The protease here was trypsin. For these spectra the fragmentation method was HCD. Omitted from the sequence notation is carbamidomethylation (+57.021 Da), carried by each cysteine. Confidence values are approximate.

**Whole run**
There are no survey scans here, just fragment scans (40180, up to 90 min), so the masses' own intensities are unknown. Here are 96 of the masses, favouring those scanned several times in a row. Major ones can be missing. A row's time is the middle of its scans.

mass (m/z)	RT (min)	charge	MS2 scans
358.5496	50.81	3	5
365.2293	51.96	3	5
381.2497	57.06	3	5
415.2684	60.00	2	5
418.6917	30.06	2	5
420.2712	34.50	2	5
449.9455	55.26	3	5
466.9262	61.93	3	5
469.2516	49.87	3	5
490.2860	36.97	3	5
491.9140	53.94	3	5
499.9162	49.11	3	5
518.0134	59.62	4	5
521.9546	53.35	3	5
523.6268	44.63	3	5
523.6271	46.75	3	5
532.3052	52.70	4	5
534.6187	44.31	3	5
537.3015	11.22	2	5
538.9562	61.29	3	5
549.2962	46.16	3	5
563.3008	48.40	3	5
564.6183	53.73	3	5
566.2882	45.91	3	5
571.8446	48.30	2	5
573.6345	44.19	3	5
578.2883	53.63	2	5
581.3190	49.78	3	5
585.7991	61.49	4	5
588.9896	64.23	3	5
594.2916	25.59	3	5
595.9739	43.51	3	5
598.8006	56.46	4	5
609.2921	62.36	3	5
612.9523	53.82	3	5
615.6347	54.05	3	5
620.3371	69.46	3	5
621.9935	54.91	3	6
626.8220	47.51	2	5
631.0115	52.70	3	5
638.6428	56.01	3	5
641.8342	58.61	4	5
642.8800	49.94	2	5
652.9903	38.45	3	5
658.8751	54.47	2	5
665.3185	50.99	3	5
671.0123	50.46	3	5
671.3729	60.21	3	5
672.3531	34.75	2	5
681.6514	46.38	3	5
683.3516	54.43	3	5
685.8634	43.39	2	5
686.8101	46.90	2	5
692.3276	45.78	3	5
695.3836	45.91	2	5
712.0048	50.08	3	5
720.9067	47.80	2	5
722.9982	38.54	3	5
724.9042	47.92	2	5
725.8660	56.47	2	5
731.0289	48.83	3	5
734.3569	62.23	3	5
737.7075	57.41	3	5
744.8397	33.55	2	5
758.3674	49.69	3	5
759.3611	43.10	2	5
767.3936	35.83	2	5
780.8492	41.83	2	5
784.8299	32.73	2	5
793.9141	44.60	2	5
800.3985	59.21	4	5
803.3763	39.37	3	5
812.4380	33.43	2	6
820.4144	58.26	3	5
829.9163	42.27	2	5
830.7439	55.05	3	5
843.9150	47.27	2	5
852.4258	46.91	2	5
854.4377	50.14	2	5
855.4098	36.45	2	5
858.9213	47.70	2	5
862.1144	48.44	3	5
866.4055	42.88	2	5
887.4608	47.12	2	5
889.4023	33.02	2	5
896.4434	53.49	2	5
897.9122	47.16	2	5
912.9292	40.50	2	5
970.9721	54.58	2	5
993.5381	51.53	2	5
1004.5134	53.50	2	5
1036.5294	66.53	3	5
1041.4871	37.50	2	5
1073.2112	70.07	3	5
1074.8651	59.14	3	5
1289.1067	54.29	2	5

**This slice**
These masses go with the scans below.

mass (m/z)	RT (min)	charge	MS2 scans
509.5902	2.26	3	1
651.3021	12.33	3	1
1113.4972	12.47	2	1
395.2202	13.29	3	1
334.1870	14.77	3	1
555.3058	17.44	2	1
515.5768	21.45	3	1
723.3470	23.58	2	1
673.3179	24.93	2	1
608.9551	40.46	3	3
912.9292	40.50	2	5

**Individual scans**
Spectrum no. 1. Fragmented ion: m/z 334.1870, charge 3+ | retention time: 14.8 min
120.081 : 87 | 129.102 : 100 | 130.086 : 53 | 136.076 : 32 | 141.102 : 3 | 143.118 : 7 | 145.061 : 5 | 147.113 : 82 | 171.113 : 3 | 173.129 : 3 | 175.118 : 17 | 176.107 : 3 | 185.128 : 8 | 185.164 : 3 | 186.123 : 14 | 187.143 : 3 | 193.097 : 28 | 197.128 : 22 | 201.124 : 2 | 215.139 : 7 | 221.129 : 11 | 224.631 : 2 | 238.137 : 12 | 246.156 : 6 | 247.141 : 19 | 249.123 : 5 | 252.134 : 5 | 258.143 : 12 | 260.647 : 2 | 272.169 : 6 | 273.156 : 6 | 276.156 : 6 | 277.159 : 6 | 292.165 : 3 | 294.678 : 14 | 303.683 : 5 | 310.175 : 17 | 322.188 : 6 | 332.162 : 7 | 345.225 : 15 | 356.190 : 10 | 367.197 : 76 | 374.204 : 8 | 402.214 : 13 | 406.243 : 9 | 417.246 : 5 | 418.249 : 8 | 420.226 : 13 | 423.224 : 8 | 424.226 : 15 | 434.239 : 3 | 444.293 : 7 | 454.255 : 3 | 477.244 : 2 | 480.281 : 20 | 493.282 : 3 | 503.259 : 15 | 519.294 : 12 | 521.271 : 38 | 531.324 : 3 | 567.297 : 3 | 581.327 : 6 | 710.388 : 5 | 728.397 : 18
Matched peaks:
  147.113 y1
  310.175 y2
  367.197 y3
  480.281 y4
  581.327 y5
  728.397 y6
  145.061 b2
  273.156 b3
  420.226 b4
  521.271 b5
  129.102 y1-H2O
  130.086 y1-NH3
  292.165 y2-H2O
  710.388 y6-H2O
  356.190 y6-NH3²⁺
  402.214 b4-H2O
  503.259 b5-H2O
  252.134 b5-H2O²⁺
  143.118 int. LG-CO
  171.113 int. LG
  186.123 int. GK
  187.143 int. TL-CO
  197.128 int. TL-H2O
  215.139 int. TL
  221.129 int. FT-CO
  249.123 int. FT
  434.239 int. GKFT
  120.081 immonium F
  136.076 immonium Y
Likeliest peptide: SGKFTLGYK
Estimated probability: 0.99
Also possible: none

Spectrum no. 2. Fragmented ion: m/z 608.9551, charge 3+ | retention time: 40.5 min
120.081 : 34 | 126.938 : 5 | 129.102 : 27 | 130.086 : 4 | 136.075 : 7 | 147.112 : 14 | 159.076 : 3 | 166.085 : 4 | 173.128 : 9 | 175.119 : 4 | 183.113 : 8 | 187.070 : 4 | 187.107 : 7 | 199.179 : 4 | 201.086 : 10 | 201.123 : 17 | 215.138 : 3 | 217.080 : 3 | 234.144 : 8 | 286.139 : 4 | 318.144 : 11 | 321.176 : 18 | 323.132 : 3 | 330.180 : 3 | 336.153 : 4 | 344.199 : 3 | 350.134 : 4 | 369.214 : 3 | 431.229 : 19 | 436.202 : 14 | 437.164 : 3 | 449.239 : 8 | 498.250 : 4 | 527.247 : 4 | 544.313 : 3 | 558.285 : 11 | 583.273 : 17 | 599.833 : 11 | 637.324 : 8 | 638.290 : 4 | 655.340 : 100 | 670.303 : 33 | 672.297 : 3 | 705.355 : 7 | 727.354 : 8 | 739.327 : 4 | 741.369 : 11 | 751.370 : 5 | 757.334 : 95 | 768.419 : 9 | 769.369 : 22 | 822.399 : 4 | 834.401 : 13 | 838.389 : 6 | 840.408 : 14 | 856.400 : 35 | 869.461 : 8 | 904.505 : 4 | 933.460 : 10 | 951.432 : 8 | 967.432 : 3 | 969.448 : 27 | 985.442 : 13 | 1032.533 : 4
Matched peaks:
  147.112 y1
  234.144 y2
  321.176 y3
  436.202 y4
  583.273 y5
  670.303 y6
  757.334 y7
  856.400 y8
  985.442 y9
  741.369 y14²⁺
  769.369 b7
  840.408 b8
  969.448 b9
  129.102 y1-H2O
  130.086 y1-NH3
  739.327 y7-H2O
  838.389 y8-H2O
  967.432 y9-H2O
  822.399 b8-H2O
  951.432 b9-H2O
  201.086 a2
  173.128 int. SL-CO
  183.113 int. SL-H2O
  187.107 int. VS
  201.123 int. SL
  350.134 int. SFD
  369.214 int. PSLA
  437.164 int. SSFD
  120.081 immonium F
Likeliest peptide: (ac)-ADDKPSLAEVSSFDSSK
Estimated probability: 0.99
Also possible: none

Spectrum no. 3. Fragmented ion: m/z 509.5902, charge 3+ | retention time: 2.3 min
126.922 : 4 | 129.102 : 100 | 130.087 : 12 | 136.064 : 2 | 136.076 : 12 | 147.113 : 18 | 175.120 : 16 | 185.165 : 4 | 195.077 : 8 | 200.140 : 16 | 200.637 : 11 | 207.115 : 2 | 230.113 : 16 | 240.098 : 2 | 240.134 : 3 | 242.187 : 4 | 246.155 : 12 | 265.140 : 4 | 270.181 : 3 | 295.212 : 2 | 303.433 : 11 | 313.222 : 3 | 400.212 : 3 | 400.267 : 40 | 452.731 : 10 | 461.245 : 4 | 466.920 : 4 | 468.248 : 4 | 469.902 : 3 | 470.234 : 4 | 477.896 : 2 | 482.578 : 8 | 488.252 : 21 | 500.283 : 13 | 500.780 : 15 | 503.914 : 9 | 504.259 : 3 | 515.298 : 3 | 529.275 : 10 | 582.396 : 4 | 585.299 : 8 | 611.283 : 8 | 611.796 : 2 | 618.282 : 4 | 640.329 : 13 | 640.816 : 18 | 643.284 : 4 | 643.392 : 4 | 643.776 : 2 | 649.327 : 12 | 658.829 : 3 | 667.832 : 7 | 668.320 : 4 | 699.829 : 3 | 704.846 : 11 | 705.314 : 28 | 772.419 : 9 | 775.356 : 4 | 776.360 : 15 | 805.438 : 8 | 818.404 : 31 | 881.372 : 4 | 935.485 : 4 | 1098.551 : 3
Matched peaks:
  175.120 y1
  400.267 y3
  200.637 y3²⁺
  515.298 y4
  643.392 y5
  772.419 y6
  935.485 y7
  468.248 y7²⁺
  1098.551 y8
  585.299 y9²⁺
  649.327 y10²⁺
  230.113 b2
  640.329 y10-H2O²⁺
  640.816 y10-NH3²⁺
  704.846 y11-NH3²⁺
  667.832 b11-H2O²⁺
  668.320 b11-NH3²⁺
  503.914 prec-NH3³⁺
  136.076 immonium Y
Likeliest peptide: TQQAYYEKDPKR
Estimated probability: 0.99
Also possible: none

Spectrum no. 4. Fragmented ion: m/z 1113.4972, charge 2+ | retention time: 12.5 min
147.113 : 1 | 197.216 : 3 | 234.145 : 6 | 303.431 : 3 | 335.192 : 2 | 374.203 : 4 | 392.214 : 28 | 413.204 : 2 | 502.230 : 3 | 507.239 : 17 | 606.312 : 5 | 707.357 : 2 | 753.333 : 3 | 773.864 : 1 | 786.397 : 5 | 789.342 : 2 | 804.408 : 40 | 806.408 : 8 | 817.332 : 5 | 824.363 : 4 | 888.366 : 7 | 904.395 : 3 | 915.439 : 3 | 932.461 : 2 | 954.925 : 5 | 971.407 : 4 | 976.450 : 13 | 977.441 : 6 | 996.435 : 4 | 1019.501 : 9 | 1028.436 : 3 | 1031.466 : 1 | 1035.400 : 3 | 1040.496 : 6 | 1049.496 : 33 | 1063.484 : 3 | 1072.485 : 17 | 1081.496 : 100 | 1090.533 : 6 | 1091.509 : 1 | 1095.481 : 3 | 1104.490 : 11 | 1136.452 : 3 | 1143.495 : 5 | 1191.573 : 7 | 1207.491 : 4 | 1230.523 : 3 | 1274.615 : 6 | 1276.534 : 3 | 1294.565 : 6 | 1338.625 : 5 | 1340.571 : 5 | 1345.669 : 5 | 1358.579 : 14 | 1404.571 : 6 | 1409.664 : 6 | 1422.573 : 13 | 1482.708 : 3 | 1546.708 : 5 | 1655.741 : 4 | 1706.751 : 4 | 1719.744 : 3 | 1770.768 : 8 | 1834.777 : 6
Matched peaks:
  147.113 y1
  234.145 y2
  335.192 y3
  392.214 y4
  507.239 y5
  606.312 y6
  707.357 y7
  804.408 y8
  932.461 y9
  1019.501 y10
  1090.533 y11
  1191.573 y12
  1338.625 y13
  1409.664 y14
  1546.708 y15
  773.864 y15²⁺
  1706.751 y16
  904.395 y17²⁺
  954.925 y18²⁺
  1028.436 y19²⁺
  817.332 b7
  888.366 b8
  1035.400 b9
  1136.452 b10
  1207.491 b11
  1422.573 b13
  1719.744 b16
  1834.777 b17
  374.203 y4-H2O
  786.397 y8-H2O
  915.439 y9-NH3
  1274.615 y13-CH4SO
  1482.708 y15-CH4SO
  502.230 b5-H2O
  753.333 b7-CH4SO
  971.407 b9-CH4SO
  1143.495 b11-CH4SO
  1230.523 b12-CH4SO
  1358.579 b13-CH4SO
  1404.571 b13-H2O
  1655.741 b16-CH4SO
  1770.768 b17-CH4SO
  789.342 a7
  1081.496 prec-CH4SO²⁺
  1104.490 prec-H2O²⁺
  413.204 int. PTVD
Likeliest peptide: GLM(ox)TTCHAM(ox)TASQPTVDGTSK
Estimated probability: 0.99
Also possible: none

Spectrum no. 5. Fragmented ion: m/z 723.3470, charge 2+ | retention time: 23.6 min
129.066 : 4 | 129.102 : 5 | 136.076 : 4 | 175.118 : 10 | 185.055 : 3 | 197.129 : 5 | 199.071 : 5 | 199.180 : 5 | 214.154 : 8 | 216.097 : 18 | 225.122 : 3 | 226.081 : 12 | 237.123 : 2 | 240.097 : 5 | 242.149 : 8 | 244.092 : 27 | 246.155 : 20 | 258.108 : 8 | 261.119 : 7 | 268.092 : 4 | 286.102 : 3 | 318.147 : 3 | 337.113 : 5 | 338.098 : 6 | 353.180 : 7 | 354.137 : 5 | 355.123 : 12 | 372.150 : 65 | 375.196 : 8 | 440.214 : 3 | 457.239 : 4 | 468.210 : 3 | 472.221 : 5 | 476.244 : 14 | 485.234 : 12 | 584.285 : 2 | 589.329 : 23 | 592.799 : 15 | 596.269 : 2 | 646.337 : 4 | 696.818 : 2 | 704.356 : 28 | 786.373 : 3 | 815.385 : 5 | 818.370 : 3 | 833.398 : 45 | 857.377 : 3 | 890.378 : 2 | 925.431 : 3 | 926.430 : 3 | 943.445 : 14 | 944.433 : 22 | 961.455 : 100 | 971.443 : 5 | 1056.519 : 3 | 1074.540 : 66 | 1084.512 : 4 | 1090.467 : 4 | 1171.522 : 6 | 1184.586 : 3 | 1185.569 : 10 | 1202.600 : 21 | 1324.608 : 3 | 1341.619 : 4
Matched peaks:
  175.118 y1
  246.155 y2
  375.196 y3
  476.244 y4
  589.329 y5
  704.356 y6
  833.398 y7
  961.455 y8
  1074.540 y9
  1202.600 y10
  244.092 b2
  372.150 b3
  485.234 b4
  815.385 y7-H2O
  943.445 y8-H2O
  944.433 y8-NH3
  472.221 y8-H2O²⁺
  1056.519 y9-H2O
  1184.586 y10-H2O
  1185.569 y10-NH3
  592.799 y10-H2O²⁺
  226.081 b2-H2O
  354.137 b3-H2O
  355.123 b3-NH3
  468.210 b4-NH3
  596.269 b5-NH3
  216.097 a2
  457.239 a4
  214.154 int. QI-CO
  240.097 int. EQ-H2O
  242.149 int. QI
  258.108 int. EQ
Likeliest peptide: NEQIQEDLTEAR
Estimated probability: 0.99
Also possible: none

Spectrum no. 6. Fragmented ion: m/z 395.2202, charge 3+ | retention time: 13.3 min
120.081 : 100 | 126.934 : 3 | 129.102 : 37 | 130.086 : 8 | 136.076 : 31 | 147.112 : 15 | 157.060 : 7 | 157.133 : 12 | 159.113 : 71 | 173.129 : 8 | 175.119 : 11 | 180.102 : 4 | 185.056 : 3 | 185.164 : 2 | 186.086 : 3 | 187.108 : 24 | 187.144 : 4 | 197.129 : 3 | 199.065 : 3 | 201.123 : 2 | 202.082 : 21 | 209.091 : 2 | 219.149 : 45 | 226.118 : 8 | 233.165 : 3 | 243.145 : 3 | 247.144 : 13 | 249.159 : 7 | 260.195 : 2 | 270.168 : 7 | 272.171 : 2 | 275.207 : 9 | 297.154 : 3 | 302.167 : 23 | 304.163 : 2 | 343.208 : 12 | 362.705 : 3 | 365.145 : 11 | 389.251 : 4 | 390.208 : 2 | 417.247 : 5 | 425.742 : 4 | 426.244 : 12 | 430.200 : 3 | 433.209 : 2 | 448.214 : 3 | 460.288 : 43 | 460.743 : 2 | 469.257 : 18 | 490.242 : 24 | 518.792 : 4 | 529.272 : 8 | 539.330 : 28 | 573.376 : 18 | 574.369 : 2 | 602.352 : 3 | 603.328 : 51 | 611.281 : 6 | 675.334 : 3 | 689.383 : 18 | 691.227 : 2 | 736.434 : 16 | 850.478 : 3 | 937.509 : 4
Matched peaks:
  147.112 y1
  275.207 y2
  389.251 y3
  460.288 y4
  573.376 y5
  736.434 y6
  850.478 y7
  425.742 y7²⁺
  937.509 y8
  469.257 y8²⁺
  518.792 y9²⁺
  247.144 b2
  448.214 b4
  611.281 b5
  129.102 y1-H2O
  130.086 y1-NH3
  460.743 y8-NH3²⁺
  219.149 a2
  159.113 int. VS-CO
  186.086 int. AN
  187.108 int. VS
  202.082 int. SN
  243.145 int. NK
  365.145 int. SNY
  120.081 immonium F
  136.076 immonium Y
Likeliest peptide: FVSNYIANKK
Estimated probability: 0.99
Also possible: none

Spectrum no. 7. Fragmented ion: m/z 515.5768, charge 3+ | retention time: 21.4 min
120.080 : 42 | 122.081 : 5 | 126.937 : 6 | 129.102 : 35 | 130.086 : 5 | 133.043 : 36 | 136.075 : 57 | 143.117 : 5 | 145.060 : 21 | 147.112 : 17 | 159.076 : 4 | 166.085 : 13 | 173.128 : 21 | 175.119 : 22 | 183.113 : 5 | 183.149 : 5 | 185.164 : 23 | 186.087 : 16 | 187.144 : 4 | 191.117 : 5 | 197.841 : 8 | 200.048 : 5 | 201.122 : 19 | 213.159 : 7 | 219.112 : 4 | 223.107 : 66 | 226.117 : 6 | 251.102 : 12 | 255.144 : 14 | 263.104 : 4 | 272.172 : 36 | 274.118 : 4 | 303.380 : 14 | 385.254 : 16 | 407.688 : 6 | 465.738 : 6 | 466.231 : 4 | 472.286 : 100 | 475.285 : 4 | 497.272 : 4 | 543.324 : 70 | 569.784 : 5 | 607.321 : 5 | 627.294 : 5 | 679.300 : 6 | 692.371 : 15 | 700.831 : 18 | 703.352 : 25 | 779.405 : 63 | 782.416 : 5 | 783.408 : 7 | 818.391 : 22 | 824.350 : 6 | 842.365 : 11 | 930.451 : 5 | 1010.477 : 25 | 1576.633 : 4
Matched peaks:
  175.119 y1
  272.172 y2
  385.254 y3
  472.286 y4
  543.324 y5
  703.352 y6
  1010.477 y9
  569.784 y10²⁺
  627.294 y11²⁺
  700.831 y12²⁺
  145.060 b2
  679.300 b7
  842.365 b8
  255.144 y2-NH3
  274.118 b3-H2O
  824.350 b8-H2O
  159.076 int. AS
  173.128 int. SI-CO
  183.113 int. SI-H2O
  201.122 int. SI
  223.107 int. SY-CO
  251.102 int. SY
  263.104 int. FD
  120.080 immonium F
  133.043 immonium C(cam)
  136.075 immonium Y
Likeliest peptide: GSFDKGSYCASIPR
Estimated probability: 0.99
Also possible: none

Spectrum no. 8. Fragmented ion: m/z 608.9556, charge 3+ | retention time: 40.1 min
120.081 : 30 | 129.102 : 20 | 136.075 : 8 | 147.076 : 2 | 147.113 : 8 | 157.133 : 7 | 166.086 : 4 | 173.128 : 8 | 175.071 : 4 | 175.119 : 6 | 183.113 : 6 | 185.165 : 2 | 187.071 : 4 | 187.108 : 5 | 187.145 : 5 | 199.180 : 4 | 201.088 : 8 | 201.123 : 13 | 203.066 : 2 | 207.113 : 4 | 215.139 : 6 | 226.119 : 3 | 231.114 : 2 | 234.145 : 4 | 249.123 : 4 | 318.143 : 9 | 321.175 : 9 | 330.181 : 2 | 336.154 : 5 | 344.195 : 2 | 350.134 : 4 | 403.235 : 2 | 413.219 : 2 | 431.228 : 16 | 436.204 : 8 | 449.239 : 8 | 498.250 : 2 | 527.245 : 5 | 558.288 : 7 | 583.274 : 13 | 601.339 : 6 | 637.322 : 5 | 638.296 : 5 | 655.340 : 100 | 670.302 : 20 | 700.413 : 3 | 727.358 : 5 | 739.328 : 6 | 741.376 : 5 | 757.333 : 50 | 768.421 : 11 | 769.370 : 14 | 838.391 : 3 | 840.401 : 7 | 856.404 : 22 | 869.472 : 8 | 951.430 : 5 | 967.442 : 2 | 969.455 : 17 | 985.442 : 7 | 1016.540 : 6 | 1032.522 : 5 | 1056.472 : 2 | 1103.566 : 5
Same precursor as scan 2 and at about the same time. Recurring here: scan 2's y3, y4, y5, y6, y7, y8, y9 and y14²⁺.
Matched peaks:
  147.113 y1
  234.145 y2
  321.175 y3
  436.204 y4
  583.274 y5
  670.302 y6
  757.333 y7
  856.404 y8
  985.442 y9
  1056.472 y10
  741.376 y14²⁺
  769.370 b7
  840.401 b8
  969.455 b9
  129.102 y1-H2O
  739.328 y7-H2O
  838.391 y8-H2O
  967.442 y9-H2O
  951.430 b9-H2O
  201.088 a2
  147.076 int. SS-CO
  173.128 int. SL-CO
  175.071 int. SS
  183.113 int. SL-H2O
  187.108 int. VS
  201.123 int. SL
  203.066 int. DS
  350.134 int. SFD
  498.250 int. PSLAE
  120.081 immonium F
Likeliest peptide: (ac)-ADDKPSLAEVSSFDSSK
Estimated probability: 0.99
Also possible: none

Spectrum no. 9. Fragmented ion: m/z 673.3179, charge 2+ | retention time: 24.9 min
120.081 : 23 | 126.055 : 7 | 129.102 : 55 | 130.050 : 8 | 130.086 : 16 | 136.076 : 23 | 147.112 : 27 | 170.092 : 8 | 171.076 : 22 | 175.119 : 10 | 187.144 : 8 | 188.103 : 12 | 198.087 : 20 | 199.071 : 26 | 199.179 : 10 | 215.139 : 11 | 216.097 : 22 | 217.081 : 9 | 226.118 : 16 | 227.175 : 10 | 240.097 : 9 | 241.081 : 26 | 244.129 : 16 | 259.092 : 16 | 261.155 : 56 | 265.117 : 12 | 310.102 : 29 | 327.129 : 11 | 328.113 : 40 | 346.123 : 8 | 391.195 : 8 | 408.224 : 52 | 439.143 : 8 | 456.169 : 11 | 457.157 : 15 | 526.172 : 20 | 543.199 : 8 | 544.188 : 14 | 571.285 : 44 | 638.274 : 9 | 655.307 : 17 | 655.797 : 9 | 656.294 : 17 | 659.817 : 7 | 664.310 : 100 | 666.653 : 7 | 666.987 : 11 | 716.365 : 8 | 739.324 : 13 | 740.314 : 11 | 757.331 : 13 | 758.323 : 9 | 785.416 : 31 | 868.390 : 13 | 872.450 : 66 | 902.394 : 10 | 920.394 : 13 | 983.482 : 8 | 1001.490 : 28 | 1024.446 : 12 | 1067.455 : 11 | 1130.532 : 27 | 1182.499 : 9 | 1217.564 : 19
Matched peaks:
  147.112 y1
  261.155 y2
  408.224 y3
  571.285 y4
  785.416 y6
  872.450 y7
  1001.490 y8
  1130.532 y9
  1217.564 y10
  216.097 b2
  129.102 y1-H2O
  130.086 y1-NH3
  244.129 y2-NH3
  391.195 y3-NH3
  655.307 y5-NH3
  983.482 y8-H2O
  198.087 b2-H2O
  199.071 b2-NH3
  327.129 b3-H2O
  328.113 b3-NH3
  456.169 b4-H2O
  457.157 b4-NH3
  543.199 b5-H2O
  544.188 b5-NH3
  757.331 b7-H2O
  758.323 b7-NH3
  920.394 b8-H2O
  1067.455 b9-H2O
  1182.499 b10-NH3
  188.103 a2
  664.310 prec-H2O²⁺
  187.144 int. IT-CO
  215.139 int. IT
  217.081 int. SE
  241.081 int. EE-H2O
  259.092 int. EE
  265.117 int. TY
  346.123 int. SEE
  120.081 immonium F
  136.076 immonium Y
Likeliest peptide: QSEESITYFNK
Estimated probability: 0.99
Also possible: none

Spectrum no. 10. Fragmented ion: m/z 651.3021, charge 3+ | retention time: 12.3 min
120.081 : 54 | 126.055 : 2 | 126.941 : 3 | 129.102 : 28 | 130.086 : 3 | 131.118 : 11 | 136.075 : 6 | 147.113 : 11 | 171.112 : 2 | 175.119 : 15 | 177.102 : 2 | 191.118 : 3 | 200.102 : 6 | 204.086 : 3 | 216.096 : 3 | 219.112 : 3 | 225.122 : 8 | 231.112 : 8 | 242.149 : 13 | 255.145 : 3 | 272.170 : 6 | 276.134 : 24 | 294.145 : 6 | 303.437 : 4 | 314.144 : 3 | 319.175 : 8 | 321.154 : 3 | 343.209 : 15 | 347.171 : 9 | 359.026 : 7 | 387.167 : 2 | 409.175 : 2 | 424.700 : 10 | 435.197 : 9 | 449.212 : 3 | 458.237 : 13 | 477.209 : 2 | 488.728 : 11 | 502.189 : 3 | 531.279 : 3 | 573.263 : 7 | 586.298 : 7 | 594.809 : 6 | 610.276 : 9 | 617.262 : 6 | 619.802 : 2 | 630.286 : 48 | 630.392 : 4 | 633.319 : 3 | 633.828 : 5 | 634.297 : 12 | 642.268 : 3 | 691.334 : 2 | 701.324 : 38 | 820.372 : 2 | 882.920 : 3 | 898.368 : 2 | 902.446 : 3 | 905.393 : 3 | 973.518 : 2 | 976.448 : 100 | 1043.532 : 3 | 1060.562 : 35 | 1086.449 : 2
Matched peaks: none made
Likeliest peptide: unknown

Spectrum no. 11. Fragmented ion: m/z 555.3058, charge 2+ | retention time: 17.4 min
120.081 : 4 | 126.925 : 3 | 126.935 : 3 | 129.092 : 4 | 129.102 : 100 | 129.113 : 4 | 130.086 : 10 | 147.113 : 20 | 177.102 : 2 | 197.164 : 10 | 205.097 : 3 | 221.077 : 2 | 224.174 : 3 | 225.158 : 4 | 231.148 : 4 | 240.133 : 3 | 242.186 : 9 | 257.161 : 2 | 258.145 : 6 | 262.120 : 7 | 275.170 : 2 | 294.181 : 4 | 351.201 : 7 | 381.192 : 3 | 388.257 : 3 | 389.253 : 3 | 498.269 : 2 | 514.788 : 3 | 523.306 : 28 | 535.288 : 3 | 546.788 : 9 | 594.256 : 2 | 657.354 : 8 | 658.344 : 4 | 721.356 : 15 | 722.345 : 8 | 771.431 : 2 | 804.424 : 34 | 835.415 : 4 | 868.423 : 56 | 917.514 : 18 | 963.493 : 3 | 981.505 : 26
Matched peaks:
  147.113 y1
  275.170 y2
  388.257 y3
  721.356 y6
  868.423 y7
  981.505 y8
  242.186 b2
  389.253 b3
  722.345 b6
  963.493 b8
  129.102 y1-H2O
  130.086 y1-NH3
  257.161 y2-H2O
  258.145 y2-NH3
  224.174 b2-H2O
  225.158 b2-NH3
  546.788 prec-NH3²⁺
  120.081 immonium F
Likeliest peptide: KLFDSMIQK
Estimated probability: 0.75
Also possible: none

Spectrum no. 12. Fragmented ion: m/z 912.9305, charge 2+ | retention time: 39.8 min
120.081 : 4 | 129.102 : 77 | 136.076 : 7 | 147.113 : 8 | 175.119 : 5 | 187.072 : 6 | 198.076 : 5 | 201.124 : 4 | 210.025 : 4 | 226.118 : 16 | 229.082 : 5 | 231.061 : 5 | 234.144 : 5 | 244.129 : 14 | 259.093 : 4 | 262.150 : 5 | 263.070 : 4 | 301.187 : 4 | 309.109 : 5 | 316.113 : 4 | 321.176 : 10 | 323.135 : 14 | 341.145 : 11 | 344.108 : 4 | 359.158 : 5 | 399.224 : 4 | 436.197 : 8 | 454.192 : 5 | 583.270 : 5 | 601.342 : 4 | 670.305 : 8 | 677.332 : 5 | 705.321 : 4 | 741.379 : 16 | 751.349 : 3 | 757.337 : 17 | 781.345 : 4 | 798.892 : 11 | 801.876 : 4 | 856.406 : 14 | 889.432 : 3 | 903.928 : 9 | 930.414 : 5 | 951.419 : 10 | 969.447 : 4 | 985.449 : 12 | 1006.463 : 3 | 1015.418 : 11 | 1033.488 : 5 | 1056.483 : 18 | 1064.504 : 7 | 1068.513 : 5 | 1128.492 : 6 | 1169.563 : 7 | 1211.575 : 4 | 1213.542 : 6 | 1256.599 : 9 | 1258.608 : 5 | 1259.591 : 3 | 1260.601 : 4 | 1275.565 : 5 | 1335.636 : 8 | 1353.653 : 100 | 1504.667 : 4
Same neutral mass as scan 8, in a different charge state and at about the same time. The peaks in common include scan 8's y4, y5, y6, y7, y8, y9, y10 and y14²⁺.
Matched peaks:
  147.113 y1
  234.144 y2
  321.176 y3
  436.197 y4
  583.270 y5
  670.305 y6
  757.337 y7
  856.406 y8
  985.449 y9
  1056.483 y10
  1169.563 y11
  1256.599 y12
  1353.653 y13
  677.332 y13²⁺
  741.379 y14²⁺
  798.892 y15²⁺
  229.082 b2
  344.108 b3
  969.447 b9
  1068.513 b10
  1504.667 b14
  129.102 y1-H2O
  1335.636 y13-H2O
  454.192 b4-H2O
  751.349 b7-H2O
  316.113 a3
  903.928 prec-H2O²⁺
  201.124 int. SL
  231.061 int. DD
  244.129 int. DK
  359.158 int. DDK
  120.081 immonium F
Likeliest peptide: (ac)-ADDKPSLAEVSSFDSSK
Estimated probability: 0.99
Also possible: none

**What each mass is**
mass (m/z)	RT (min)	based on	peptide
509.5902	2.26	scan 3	TQQAYYEKDPKR
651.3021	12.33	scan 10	no label
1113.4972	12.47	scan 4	GLM(ox)TTCHAM(ox)TASQPTVDGTSK
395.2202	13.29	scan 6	FVSNYIANKK
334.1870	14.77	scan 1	SGKFTLGYK
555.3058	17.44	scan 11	KLFDSMIQK (uncertain)
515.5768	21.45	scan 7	GSFDKGSYCASIPR
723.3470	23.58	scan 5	NEQIQEDLTEAR
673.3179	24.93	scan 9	QSEESITYFNK
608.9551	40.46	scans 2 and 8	(ac)-ADDKPSLAEVSSFDSSK
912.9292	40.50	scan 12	(ac)-ADDKPSLAEVSSFDSSK